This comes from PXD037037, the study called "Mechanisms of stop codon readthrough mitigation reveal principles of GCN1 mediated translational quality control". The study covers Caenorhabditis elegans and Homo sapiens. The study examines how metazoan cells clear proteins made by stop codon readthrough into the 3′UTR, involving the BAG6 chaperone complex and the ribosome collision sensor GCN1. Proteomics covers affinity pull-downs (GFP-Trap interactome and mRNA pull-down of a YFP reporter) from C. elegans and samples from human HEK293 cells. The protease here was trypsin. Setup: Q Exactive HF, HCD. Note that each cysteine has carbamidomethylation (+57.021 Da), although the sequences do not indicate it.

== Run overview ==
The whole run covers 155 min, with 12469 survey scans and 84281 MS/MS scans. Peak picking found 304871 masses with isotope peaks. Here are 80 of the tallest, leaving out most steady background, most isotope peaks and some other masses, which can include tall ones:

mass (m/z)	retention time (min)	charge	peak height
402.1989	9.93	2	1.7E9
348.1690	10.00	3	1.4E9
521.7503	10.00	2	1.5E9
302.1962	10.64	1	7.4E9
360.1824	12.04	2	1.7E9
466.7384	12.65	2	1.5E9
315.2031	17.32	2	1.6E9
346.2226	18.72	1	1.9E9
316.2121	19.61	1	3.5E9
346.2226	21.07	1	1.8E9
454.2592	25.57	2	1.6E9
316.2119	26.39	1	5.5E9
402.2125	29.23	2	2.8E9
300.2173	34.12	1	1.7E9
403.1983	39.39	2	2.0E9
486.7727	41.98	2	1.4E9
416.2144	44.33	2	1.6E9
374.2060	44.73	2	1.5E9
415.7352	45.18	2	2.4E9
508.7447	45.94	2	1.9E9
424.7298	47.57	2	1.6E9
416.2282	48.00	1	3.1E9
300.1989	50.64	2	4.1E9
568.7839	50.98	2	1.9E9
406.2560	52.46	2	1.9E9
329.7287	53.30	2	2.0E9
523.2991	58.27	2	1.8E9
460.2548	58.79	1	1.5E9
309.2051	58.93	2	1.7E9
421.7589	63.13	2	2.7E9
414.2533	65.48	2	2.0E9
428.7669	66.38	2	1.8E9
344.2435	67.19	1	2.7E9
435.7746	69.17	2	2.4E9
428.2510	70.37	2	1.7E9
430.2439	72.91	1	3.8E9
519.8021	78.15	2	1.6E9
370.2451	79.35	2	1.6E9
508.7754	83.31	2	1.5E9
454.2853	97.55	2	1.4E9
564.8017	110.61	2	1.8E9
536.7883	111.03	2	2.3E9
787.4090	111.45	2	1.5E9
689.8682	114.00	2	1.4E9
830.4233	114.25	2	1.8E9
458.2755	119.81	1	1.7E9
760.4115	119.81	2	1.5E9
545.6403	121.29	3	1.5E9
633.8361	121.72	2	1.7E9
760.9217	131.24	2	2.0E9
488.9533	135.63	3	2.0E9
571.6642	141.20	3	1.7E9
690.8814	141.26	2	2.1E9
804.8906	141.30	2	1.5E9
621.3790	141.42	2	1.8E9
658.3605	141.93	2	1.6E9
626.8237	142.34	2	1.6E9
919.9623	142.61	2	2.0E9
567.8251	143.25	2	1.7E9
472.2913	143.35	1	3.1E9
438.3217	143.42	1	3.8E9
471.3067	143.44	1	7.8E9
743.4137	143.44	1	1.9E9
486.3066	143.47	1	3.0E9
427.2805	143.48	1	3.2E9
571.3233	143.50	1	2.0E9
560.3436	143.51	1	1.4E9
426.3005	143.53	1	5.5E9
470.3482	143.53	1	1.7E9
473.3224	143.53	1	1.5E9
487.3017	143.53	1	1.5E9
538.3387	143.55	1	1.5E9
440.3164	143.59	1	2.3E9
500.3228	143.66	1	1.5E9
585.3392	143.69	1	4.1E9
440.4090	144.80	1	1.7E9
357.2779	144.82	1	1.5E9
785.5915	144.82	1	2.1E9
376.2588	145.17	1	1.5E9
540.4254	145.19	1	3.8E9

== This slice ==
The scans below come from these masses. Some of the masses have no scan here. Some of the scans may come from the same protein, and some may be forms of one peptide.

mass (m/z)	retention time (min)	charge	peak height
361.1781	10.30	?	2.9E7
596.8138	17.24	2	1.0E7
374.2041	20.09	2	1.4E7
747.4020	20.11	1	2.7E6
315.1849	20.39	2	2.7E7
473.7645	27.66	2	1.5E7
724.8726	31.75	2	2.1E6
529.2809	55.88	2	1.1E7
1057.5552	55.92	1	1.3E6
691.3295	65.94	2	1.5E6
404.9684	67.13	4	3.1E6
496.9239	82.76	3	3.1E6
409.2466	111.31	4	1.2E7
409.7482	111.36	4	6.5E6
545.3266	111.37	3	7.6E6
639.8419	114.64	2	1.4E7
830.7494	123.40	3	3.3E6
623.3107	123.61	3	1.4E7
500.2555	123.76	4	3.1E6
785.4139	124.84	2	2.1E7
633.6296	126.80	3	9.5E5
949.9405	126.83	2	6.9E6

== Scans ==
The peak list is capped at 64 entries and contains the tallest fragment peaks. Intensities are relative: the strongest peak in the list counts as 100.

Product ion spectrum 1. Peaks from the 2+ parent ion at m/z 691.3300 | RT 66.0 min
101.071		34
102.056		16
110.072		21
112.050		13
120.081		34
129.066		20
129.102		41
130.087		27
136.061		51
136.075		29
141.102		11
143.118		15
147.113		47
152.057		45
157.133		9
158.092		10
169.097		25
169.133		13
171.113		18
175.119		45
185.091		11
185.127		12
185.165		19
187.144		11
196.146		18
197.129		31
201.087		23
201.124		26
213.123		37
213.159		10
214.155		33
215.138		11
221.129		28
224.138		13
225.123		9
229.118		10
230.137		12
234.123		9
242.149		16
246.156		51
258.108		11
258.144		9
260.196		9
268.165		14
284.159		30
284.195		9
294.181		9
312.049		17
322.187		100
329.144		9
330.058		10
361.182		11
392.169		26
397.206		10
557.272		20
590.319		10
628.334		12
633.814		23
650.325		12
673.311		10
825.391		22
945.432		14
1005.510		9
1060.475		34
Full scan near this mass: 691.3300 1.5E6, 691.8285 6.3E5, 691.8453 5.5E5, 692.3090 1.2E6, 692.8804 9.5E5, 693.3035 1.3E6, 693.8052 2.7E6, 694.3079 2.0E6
Ions assigned:
Imm-Q 101.07
Imm-F 120.08
Imm-Y 136.08
y1-NH3 158.09
y1 175.12
a2 201.12
b2 229.12
a3 258.14
y2 322.19
b5 557.27
y10²⁺ 633.81
y6 825.39
b8 945.43
b9 1060.48
Plausible peptides: {"DIGRDPQYDFR": "99%"}
Protein: RNA-binding protein 6 (CELE_F53B3.6, Q20711)

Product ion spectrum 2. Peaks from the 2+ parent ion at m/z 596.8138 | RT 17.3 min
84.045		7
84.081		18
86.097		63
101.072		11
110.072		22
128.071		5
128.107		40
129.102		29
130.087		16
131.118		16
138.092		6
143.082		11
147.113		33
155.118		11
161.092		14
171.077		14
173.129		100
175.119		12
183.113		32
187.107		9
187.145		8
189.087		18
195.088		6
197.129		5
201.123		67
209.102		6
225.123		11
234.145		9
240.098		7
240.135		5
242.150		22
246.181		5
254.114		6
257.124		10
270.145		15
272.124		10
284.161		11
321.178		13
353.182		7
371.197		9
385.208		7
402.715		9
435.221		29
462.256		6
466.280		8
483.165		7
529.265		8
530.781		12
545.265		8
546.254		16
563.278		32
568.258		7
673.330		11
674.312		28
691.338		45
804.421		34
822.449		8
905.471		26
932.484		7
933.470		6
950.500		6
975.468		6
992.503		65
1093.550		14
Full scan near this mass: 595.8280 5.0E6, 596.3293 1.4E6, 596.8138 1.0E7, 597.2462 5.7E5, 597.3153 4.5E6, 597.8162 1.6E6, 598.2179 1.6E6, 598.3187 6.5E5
Ions assigned:
Imm-Q-NH3 84.05
Imm-K-NH3 84.08
Imm-L/I 86.10
Imm-Q 101.07
y1-H2O 129.10
y1-NH3 130.09
y1 147.11
internal TS-CO 161.09
internal TS-H2O 171.08
a2 173.13
b2-H2O 183.11
internal TS 189.09
b2 201.12
y2 234.15
internal LQ 242.15
internal QQ 257.12
b3-H2O 270.15
y3 321.18
b4-H2O 371.20
y7²⁺ 402.72
y4 435.22
y5-H2O 545.27
y5-NH3 546.25
y5 563.28
y6-H2O 673.33
y6-NH3 674.31
y6 691.34
y7 804.42
y8 905.47
y9-NH3 975.47
y9 992.50
y10 1093.55
Plausible peptides: {"VTSTLQQNSSK": "99%"}
Protein: Mitochondrial proton/calcium exchanger protein (letm-1, Q9XVM0)

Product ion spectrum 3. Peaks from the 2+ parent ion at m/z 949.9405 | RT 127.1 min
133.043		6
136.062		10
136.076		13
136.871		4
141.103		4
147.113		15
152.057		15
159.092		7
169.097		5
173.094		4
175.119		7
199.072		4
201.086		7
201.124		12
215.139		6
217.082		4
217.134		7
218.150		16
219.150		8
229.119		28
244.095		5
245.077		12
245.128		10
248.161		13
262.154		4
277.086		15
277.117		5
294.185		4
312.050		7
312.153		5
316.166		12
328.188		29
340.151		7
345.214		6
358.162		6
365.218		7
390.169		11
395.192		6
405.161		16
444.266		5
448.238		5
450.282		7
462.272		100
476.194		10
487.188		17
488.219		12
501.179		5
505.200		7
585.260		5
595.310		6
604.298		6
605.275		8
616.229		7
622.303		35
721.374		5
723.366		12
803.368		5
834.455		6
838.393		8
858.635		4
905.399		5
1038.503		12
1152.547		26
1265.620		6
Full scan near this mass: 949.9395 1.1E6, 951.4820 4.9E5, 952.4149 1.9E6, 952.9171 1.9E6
Ions assigned:
y1 147.11
a2 217.08
internal DGA 244.10
b2 245.08
y2 248.16
b3-H2O 340.15
b3 358.16
internal LM(ox)E 390.17
y4 448.24
b4-H2O 487.19
b4 505.20
y5 595.31
b5-H2O 616.23
y7 723.37
y8 838.39
y10 1038.50
y11 1152.55
y12 1265.62
Plausible peptides: {"EDLM(ox)EINSLDGAFAETK": "99%"}
Protein: Mitochondrial proton/calcium exchanger protein (letm-1, Q9XVM0)

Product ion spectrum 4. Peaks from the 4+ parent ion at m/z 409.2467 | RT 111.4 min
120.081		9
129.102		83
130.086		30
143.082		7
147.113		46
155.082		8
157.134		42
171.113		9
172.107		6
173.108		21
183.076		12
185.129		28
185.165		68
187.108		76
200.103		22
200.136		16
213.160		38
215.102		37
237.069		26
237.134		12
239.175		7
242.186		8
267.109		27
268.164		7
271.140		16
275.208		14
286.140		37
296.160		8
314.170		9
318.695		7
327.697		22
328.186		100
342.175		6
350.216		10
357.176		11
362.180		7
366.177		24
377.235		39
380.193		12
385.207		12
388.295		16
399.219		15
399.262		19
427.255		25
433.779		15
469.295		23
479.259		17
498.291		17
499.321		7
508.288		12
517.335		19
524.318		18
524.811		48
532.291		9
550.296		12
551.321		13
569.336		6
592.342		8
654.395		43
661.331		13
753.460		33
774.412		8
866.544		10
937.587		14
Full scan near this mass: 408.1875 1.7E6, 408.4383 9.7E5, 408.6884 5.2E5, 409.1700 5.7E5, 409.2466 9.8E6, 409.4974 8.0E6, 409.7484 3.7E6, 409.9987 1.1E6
Ions assigned:
y1-H2O 129.10
y1-NH3 130.09
internal AA 143.08
y1 147.11
internal AI-CO 157.13
internal VA 171.11
internal AQ-CO 172.11
internal AI 185.13
a2 185.17
internal VD-CO 187.11
internal AQ 200.10
b2 213.16
internal VD 215.10
internal VH 237.13
internal LK 242.19
internal HE 267.11
internal AAQ 271.14
y2 275.21
internal DVA 286.14
internal VDV 314.17
y5-H2O²⁺ 318.70
y5²⁺ 327.70
b3 328.19
internal AAQA 342.18
internal IVH 350.22
internal DVAA 357.18
internal HEL-H2O 362.18
internal VHE 366.18
y6²⁺ 377.24
internal HEL 380.19
internal VDVA 385.21
y3 388.30
a4 399.26
b4 427.26
y7²⁺ 433.78
y8²⁺ 469.30
internal IVHE 479.26
b5 498.29
y4-H2O 499.32
internal HELK 508.29
y4 517.34
y9-H2O²⁺ 524.32
y9-NH3²⁺ 524.81
b6-H2O 551.32
b6 569.34
y5 654.40
y6 753.46
y7 866.54
y8 937.59
Plausible peptides: {"LVDVAAQAIVHELKK": "99%"}
Protein: Mitochondrial proton/calcium exchanger protein (letm-1, Q9XVM0)

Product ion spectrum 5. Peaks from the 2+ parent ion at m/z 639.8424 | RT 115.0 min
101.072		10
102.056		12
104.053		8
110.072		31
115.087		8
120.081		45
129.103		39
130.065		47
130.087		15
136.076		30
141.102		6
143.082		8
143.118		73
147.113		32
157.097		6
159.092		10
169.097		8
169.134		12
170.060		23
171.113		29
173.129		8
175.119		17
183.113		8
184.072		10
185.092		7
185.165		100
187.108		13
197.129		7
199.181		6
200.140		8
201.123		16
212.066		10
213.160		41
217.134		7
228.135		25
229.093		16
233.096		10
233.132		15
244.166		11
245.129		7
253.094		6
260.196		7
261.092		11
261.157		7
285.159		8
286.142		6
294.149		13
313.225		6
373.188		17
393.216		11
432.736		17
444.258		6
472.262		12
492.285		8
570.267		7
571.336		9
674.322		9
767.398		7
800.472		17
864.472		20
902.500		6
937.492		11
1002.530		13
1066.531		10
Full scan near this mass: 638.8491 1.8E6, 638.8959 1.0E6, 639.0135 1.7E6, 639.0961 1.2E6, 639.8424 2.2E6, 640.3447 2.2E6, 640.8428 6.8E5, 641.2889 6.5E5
Ions assigned:
Imm-Q 101.07
Imm-M 104.05
Imm-F 120.08
y1-H2O 129.10
y1-NH3 130.09
y1 147.11
a2 185.17
b2 213.16
y2 294.15
internal PFQ 373.19
y3 393.22
y7²⁺ 432.74
y4 492.29
y7-CH4SO 800.47
y7 864.47
y9-CH4SO 1002.53
y9 1066.53
Plausible peptides: {"VLSDPFQVVM(ox)K": "99%"}
Protein: Nucleolar GTP-binding protein 2 (ngp-1, Q9XXN4)

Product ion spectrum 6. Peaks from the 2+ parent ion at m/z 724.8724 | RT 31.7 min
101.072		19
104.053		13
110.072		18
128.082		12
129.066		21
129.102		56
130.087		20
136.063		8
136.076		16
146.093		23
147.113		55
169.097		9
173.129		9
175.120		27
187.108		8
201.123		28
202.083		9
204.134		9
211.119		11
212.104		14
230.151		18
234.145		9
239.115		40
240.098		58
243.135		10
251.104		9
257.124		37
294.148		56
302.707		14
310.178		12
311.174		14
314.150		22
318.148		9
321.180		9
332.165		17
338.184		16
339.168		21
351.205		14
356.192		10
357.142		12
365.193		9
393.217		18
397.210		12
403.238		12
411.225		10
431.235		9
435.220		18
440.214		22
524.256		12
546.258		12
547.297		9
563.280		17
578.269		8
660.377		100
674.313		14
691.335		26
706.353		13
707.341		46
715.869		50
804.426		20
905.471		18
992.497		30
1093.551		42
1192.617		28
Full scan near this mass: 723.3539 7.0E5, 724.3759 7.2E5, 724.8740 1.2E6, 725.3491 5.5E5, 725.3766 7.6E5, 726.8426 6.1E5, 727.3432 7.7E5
Compared with scan 2, this peptide measures about 256.12 Da heavier. Recurring here: scan 2's y3, y4, y5, y6, y7, y8, y9 and y10.
Ions assigned:
a1 101.07
y1-H2O 129.10
y1-NH3 130.09
y1 147.11
internal VT-CO 173.13
internal VT 201.12
internal NS 202.08
y2 234.15
b2-H2O 239.12
b2-NH3 240.10
b2 257.12
y3 321.18
b3-H2O 338.18
b3-NH3 339.17
b3 356.19
y4 435.22
b4-NH3 440.21
y5-NH3 546.26
y5 563.28
y6-NH3 674.31
y6 691.34
p-H2O²⁺ 715.87
y7 804.43
y8 905.47
y9 992.50
y10 1093.55
y11 1192.62
Plausible peptides: {"QQVTSTLQQNSSK": "99%"}
Protein: a variant or close relative of Mitochondrial proton/calcium exchanger protein (letm-1, Q9XVM0)

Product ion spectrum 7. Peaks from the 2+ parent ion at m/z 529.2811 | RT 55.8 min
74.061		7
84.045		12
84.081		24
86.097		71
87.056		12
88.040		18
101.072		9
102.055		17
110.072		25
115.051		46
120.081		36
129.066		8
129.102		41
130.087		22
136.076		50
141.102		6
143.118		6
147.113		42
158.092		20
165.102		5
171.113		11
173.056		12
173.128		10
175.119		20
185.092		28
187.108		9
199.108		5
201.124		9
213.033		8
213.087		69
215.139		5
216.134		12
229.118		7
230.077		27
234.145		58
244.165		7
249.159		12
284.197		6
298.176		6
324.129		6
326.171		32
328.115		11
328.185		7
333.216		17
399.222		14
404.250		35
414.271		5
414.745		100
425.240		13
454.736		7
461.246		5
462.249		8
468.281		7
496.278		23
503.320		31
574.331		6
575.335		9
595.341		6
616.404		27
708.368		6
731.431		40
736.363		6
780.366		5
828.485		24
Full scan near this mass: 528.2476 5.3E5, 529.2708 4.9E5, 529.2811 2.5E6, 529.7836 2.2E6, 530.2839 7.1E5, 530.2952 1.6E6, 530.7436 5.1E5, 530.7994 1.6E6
Ions assigned:
Imm-K-NH3 84.08
Imm-L/I 86.10
a2 87.06
Imm-D 88.04
b2 115.05
y1-H2O 129.10
y1-NH3 130.09
internal VA-CO 143.12
y1 147.11
internal VA 171.11
internal GD 173.06
internal DP-CO 185.09
internal VS 187.11
internal DI-CO 201.12
internal DP 213.09
y2-H2O 216.13
internal DI 229.12
b3 230.08
y2 234.15
internal IVA 284.20
internal PDI 326.17
internal DPD 328.12
internal DIV 328.19
y3 333.22
internal DIVA 399.22
y4 404.25
y8²⁺ 414.75
internal PDIV 425.24
internal PDIVA 496.28
y5 503.32
internal PDIVAV 595.34
y6 616.40
y7 731.43
y8 828.49
Plausible peptides: {"GGDPDIVAVSK": "99%"}
Protein: Nucleolar GTP-binding protein 2 (ngp-1, Q9XXN4)

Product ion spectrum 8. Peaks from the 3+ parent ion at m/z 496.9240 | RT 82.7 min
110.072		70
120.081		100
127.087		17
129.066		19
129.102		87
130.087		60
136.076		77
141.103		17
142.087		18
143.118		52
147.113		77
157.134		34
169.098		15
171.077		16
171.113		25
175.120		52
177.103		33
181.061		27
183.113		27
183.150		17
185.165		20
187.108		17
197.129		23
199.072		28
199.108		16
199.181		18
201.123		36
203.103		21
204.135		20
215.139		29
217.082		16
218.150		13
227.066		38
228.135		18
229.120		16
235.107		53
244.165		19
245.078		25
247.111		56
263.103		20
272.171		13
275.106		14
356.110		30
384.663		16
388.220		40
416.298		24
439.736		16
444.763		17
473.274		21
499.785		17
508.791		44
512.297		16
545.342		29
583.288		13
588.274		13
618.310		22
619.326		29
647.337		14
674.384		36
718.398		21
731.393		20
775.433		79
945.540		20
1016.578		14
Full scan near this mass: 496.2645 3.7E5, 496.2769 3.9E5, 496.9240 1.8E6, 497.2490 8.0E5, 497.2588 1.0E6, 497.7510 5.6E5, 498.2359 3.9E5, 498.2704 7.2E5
Ions assigned:
y1-H2O 129.10
y1-NH3 130.09
y1 147.11
a2 217.08
b2-H2O 227.07
internal VAG 228.14
b2 245.08
b3-H2O 356.11
y6²⁺ 388.22
y3 416.30
y7²⁺ 444.76
y8²⁺ 473.27
y9-H2O²⁺ 499.79
y9²⁺ 508.79
y4 545.34
y5 674.38
y6 775.43
y8 945.54
y9 1016.58
Plausible peptides: {"EDEVAGLTEEIRK": "99%"}
Protein: Mitochondrial proton/calcium exchanger protein (letm-1, Q9XVM0)

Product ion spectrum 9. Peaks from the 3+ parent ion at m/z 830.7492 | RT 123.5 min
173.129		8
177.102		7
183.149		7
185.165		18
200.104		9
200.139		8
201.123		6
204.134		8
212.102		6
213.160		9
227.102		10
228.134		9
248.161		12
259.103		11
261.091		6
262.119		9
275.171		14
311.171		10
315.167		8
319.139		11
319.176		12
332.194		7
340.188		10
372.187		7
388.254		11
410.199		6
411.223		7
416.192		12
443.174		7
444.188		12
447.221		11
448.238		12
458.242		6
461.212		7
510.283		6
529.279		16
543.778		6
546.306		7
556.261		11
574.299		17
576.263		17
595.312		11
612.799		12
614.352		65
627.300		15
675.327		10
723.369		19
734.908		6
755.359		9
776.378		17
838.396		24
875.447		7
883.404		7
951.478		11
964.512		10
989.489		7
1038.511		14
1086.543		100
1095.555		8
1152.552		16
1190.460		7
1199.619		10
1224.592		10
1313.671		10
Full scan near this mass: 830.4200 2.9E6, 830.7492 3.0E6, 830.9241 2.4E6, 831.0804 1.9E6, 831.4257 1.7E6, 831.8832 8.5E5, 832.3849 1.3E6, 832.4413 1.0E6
Ions assigned:
a2 185.17
b2 213.16
y2 248.16
internal INS 315.17
y4 448.24
y5 595.31
b10²⁺ 612.80
y7 723.37
y8 838.40
y9 951.48
b8 964.51
y10 1038.51
b9 1095.56
y11 1152.55
b10 1224.59
Plausible peptides: {"VLEHKEDLMEINSLDGAFAETK as its M+1 isotope": "99%"}
Protein: Mitochondrial proton/calcium exchanger protein (letm-1, Q9XVM0)

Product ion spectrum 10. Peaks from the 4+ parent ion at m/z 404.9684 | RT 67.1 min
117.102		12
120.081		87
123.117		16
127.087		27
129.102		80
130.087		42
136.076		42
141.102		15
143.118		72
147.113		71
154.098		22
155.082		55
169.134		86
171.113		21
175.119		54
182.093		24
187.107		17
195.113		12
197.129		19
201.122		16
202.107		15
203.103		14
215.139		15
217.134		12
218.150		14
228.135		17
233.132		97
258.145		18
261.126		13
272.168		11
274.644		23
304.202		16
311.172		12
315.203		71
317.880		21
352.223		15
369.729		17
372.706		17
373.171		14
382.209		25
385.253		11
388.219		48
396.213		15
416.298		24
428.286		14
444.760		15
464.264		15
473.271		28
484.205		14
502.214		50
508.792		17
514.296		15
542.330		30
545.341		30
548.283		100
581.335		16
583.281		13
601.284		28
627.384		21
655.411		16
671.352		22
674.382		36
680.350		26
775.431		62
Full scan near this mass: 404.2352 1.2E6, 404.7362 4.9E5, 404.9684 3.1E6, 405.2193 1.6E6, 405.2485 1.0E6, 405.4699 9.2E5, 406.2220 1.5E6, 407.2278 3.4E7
Against scan 8, this peptide measures about 128.09 Da heavier. The peaks in common include scan 8's y3, y4, y5, y6, y6²⁺, y7²⁺, y8²⁺ and y9²⁺. Moved by the same mass: scan 8's b2 to 373.17 (b3 here).
Ions assigned:
y1-H2O 129.10
y1-NH3 130.09
y1 147.11
internal VAG 228.14
b2 258.15
b3 373.17
y6²⁺ 388.22
y3 416.30
y7²⁺ 444.76
y8-H2O²⁺ 464.26
y8²⁺ 473.27
b4-H2O 484.21
b4 502.21
y9²⁺ 508.79
y4 545.34
b5 601.28
y12-H2O²⁺ 671.35
y5 674.38
y6 775.43
Plausible peptides: {"KEDEVAGLTEEIRK": "99%"}
Protein: Mitochondrial proton/calcium exchanger protein (letm-1, Q9XVM0)

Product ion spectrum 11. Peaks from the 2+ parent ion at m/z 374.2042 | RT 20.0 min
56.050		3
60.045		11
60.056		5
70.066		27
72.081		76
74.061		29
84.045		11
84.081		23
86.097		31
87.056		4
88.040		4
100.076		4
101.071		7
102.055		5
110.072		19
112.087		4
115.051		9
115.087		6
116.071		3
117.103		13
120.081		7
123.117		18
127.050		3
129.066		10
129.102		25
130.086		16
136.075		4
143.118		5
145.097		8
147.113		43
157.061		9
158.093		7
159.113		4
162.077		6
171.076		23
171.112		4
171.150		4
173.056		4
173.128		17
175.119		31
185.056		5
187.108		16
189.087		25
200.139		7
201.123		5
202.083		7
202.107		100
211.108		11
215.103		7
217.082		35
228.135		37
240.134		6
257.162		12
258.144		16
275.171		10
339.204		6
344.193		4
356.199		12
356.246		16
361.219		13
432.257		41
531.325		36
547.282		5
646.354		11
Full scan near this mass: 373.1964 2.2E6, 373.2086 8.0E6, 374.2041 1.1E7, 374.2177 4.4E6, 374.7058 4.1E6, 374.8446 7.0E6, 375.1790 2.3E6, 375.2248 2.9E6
Ions assigned:
Imm-S 60.05
Imm-V 72.08
a1 74.06
Imm-D 88.04
Imm-R-NH3 112.09
y1-NH3 158.09
y1 175.12
a2 189.09
b2 217.08
internal VAS-H2O 240.13
y2-NH3 257.16
internal VAS 258.14
y3-NH3 344.19
y3 361.22
y4 432.26
y5 531.33
y6 646.35
Plausible peptides: {"TDVASVR": "99%"}
Protein: Nucleolar GTP-binding protein 2 (ngp-1, Q9XXN4)

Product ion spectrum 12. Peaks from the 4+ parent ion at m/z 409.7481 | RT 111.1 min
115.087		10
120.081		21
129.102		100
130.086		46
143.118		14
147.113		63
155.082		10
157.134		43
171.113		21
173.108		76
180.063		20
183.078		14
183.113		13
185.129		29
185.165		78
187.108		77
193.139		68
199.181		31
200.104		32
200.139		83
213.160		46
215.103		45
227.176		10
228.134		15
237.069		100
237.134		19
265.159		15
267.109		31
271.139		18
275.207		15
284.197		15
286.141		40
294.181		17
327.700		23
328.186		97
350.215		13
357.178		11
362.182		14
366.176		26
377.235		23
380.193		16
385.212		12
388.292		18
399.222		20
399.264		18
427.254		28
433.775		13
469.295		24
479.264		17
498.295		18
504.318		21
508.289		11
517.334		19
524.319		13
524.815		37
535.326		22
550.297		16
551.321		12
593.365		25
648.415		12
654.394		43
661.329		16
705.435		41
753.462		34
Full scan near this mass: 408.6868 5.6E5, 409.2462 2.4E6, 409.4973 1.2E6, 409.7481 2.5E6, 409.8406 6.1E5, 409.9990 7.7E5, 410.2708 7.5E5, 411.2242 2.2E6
Ions assigned:
y1-H2O 129.10
y1-NH3 130.09
y1 147.11
a2 185.17
b2 213.16
internal AAQ 271.14
y2 275.21
internal AIV 284.20
internal DVA 286.14
y5²⁺ 327.70
b3 328.19
internal DVAA 357.18
internal HEL-H2O 362.18
internal VHE 366.18
y6²⁺ 377.24
internal HEL 380.19
y3 388.29
b4 427.25
y7²⁺ 433.78
y8²⁺ 469.30
internal IVHE 479.26
b5 498.30
internal HELK 508.29
y4 517.33
y9-H2O²⁺ 524.32
y9-NH3²⁺ 524.82
b6-H2O 551.32
y5 654.39
y6 753.46
Plausible peptides: {"LVDVAAQAIVHELKK as its M+2 isotope": "99%"}
Protein: Mitochondrial proton/calcium exchanger protein (letm-1, Q9XVM0)

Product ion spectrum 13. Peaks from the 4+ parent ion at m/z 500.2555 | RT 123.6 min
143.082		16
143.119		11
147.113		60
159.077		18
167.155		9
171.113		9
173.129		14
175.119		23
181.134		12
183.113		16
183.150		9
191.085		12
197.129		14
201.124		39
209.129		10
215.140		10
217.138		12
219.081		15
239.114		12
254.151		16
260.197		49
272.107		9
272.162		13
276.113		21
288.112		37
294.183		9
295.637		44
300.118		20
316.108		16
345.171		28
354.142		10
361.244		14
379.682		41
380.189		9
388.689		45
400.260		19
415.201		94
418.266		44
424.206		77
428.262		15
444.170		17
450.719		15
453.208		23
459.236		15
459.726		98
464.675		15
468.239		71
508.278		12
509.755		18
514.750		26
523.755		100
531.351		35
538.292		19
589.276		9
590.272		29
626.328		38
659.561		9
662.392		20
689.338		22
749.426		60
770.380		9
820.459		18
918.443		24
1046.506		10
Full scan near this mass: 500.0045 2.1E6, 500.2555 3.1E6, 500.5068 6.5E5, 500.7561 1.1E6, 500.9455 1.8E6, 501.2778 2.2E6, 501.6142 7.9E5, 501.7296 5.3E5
Ions assigned:
internal AA 143.08
internal IG-CO 143.12
y1 147.11
internal SA 159.08
internal IG 171.11
internal SM-CO 191.09
internal TL-H2O 197.13
y4-NH3²⁺ 201.12
internal TL 215.14
internal SM 219.08
b2 239.11
internal IGT-H2O 254.15
y2 260.20
internal IGT 272.16
b5²⁺ 295.64
b6²⁺ 345.17
b3 354.14
y3 361.24
b7-H2O²⁺ 379.68
b7²⁺ 388.69
y4-H2O 400.26
b8-H2O²⁺ 415.20
y4 418.27
b8²⁺ 424.21
b9-H2O²⁺ 450.72
b4 453.21
b9²⁺ 459.73
b10-H2O²⁺ 514.75
b10²⁺ 523.76
y5 531.35
b11²⁺ 589.28
b5 590.27
y6 662.39
b6 689.34
y7 749.43
y8 820.46
b9 918.44
b10 1046.51
Plausible peptides: {"HTDVHVSAAQMASMIGTLK as its M+1 isotope": "99%"}
Protein: Mitochondrial proton/calcium exchanger protein (letm-1, Q9XVM0)

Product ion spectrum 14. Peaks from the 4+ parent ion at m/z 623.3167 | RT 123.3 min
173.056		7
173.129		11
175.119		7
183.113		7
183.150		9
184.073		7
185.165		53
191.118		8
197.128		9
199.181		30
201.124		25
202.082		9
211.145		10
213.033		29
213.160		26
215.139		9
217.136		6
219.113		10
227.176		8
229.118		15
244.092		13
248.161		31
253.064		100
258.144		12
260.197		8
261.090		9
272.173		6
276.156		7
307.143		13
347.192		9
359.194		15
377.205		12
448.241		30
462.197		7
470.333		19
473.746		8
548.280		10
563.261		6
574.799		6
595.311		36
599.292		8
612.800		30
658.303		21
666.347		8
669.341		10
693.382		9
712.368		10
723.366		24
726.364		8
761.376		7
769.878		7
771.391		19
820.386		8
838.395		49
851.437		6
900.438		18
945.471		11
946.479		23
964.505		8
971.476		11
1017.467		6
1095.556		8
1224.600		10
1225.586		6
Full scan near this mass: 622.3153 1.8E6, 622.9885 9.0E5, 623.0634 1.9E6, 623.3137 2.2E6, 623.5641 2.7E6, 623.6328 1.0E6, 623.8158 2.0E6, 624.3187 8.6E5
Ions assigned:
internal DG 173.06
internal SL-CO 173.13
internal SL-H2O 183.11
internal NS-H2O 184.07
a2 185.17
internal AF-CO 191.12
internal SL 201.12
internal NS 202.08
b2 213.16
internal AF 219.11
internal DL 229.12
internal DGA 244.09
y2 248.16
internal KE 258.14
internal ME 261.09
y3-H2O 359.19
y3 377.21
y4 448.24
b8-H2O²⁺ 473.75
b9²⁺ 548.28
y5 595.31
b10²⁺ 612.80
y6 666.35
b11²⁺ 669.34
y7 723.37
b12²⁺ 726.36
b13-NH3²⁺ 761.38
b13²⁺ 769.88
y8-H2O 820.39
y8 838.40
b7 851.44
b8 964.51
b9 1095.56
b10 1224.60
Plausible peptides: {"VLEHKEDLMEINSLDGAFAETK as its M+1 isotope": "90%"}
Protein: Mitochondrial proton/calcium exchanger protein (letm-1, Q9XVM0)

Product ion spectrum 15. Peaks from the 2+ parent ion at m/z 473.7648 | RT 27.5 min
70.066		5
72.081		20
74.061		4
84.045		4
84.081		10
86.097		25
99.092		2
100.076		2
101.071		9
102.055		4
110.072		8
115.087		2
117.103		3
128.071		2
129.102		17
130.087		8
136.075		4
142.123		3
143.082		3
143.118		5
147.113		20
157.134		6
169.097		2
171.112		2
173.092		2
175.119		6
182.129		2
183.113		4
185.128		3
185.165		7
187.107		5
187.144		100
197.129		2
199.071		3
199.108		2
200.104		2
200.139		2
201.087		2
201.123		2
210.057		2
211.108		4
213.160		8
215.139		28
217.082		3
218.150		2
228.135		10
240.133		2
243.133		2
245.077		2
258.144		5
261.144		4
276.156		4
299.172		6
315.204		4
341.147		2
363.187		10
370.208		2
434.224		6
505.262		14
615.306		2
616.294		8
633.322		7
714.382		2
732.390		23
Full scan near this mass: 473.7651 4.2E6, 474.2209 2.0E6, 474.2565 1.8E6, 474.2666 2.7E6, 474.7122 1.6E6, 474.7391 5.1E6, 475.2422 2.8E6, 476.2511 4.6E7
Ions assigned:
Imm-V 72.08
a1 74.06
Imm-E-H2O 84.05
Imm-K-NH3 84.08
Imm-L/I 86.10
Imm-Q 101.07
Imm-E 102.06
internal AA-CO 115.09
y1-H2O 129.10
y1-NH3 130.09
internal AA 143.08
y1 147.11
internal IV-CO 185.17
a2 187.14
b2-H2O 197.13
internal SE-H2O 199.07
internal QA 200.10
internal VQ-CO 200.14
internal IV 213.16
b2 215.14
internal SE 217.08
internal VQ 228.14
y2-H2O 258.14
y2 276.16
internal VQA 299.17
y3 363.19
internal VQAA 370.21
y4 434.22
y5 505.26
y6-H2O 615.31
y6-NH3 616.29
y6 633.32
y7-H2O 714.38
y7 732.39
Plausible peptides: {"TIVQAASEK": "99%"}
Protein: Nucleolar GTP-binding protein 2 (ngp-1, Q9XXN4)

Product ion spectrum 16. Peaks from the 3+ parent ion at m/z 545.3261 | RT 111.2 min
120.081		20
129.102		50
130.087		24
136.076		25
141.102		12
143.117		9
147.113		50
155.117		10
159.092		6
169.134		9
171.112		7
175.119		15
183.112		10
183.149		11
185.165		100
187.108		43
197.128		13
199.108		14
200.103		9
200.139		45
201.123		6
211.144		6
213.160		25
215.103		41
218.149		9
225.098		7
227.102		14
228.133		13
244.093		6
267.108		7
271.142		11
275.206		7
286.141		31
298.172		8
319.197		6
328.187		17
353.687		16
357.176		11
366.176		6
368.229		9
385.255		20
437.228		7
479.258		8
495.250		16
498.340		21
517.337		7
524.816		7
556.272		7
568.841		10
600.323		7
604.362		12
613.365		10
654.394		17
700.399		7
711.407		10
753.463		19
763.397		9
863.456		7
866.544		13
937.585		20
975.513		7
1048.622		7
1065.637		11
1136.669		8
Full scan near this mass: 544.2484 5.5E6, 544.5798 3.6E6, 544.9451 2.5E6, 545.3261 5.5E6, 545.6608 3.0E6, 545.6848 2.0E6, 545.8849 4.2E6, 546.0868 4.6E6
The same neutral mass as scan 4, at another charge and at about the same time. The peaks in common include that scan's b3, y1, y2, y4, y5, y6, y7 and y8.
Ions assigned:
y1-H2O 129.10
y1-NH3 130.09
y1 147.11
a2 185.17
b2 213.16
internal AAQ 271.14
y2 275.21
internal DVA 286.14
b3 328.19
internal DVAA 357.18
internal VHE 366.18
y6-H2O²⁺ 368.23
internal IVHE 479.26
y4 517.34
y9-NH3²⁺ 524.82
y10²⁺ 568.84
y11²⁺ 604.36
y5 654.39
y13²⁺ 711.41
y6 753.46
y7 866.54
y8 937.59
y9-NH3 1048.62
y9 1065.64
y10 1136.67
Plausible peptides: {"LVDVAAQAIVHELKK": "99%"}
Protein: Mitochondrial proton/calcium exchanger protein (letm-1, Q9XVM0)

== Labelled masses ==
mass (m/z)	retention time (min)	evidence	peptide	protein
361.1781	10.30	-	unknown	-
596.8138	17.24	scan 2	VTSTLQQNSSK	letm-1
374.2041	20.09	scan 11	TDVASVR	ngp-1
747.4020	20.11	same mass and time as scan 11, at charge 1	TDVASVR	ngp-1
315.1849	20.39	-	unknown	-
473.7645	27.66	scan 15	TIVQAASEK	ngp-1
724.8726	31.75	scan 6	QQVTSTLQQNSSK	a variant or close relative of letm-1
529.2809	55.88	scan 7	GGDPDIVAVSK	ngp-1
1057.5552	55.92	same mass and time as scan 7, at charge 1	GGDPDIVAVSK	ngp-1
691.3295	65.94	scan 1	DIGRDPQYDFR	RNA-binding protein 6 (Q20711)
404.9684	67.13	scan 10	KEDEVAGLTEEIRK	letm-1
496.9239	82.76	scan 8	EDEVAGLTEEIRK	letm-1
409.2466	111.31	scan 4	LVDVAAQAIVHELKK	letm-1
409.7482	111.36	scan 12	LVDVAAQAIVHELKK as its M+2 isotope	letm-1
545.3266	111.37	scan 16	LVDVAAQAIVHELKK	letm-1
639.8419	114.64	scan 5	VLSDPFQVVM(ox)K	ngp-1
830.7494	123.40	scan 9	VLEHKEDLMEINSLDGAFAETK as its M+1 isotope	letm-1
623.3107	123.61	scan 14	VLEHKEDLMEINSLDGAFAETK as its M+1 isotope	letm-1
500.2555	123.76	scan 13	HTDVHVSAAQMASMIGTLK as its M+1 isotope	letm-1
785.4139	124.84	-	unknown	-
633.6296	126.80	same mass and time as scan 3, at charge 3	EDLM(ox)EINSLDGAFAETK	letm-1
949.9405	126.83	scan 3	EDLM(ox)EINSLDGAFAETK	letm-1

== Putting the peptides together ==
- Scans 2, 3, 4, 6, 8, 9, 10, 12, 13, 14 and 16: 8 peptides of Mitochondrial proton/calcium exchanger protein (letm-1, Q9XVM0) or of its close relatives.
- Scans 5, 7, 11 and 15: 4 peptides of Nucleolar GTP-binding protein 2 (ngp-1, Q9XXN4). These scans cover residues 120-130, 450-460, 585-591 and 610-618 of its 651 residues.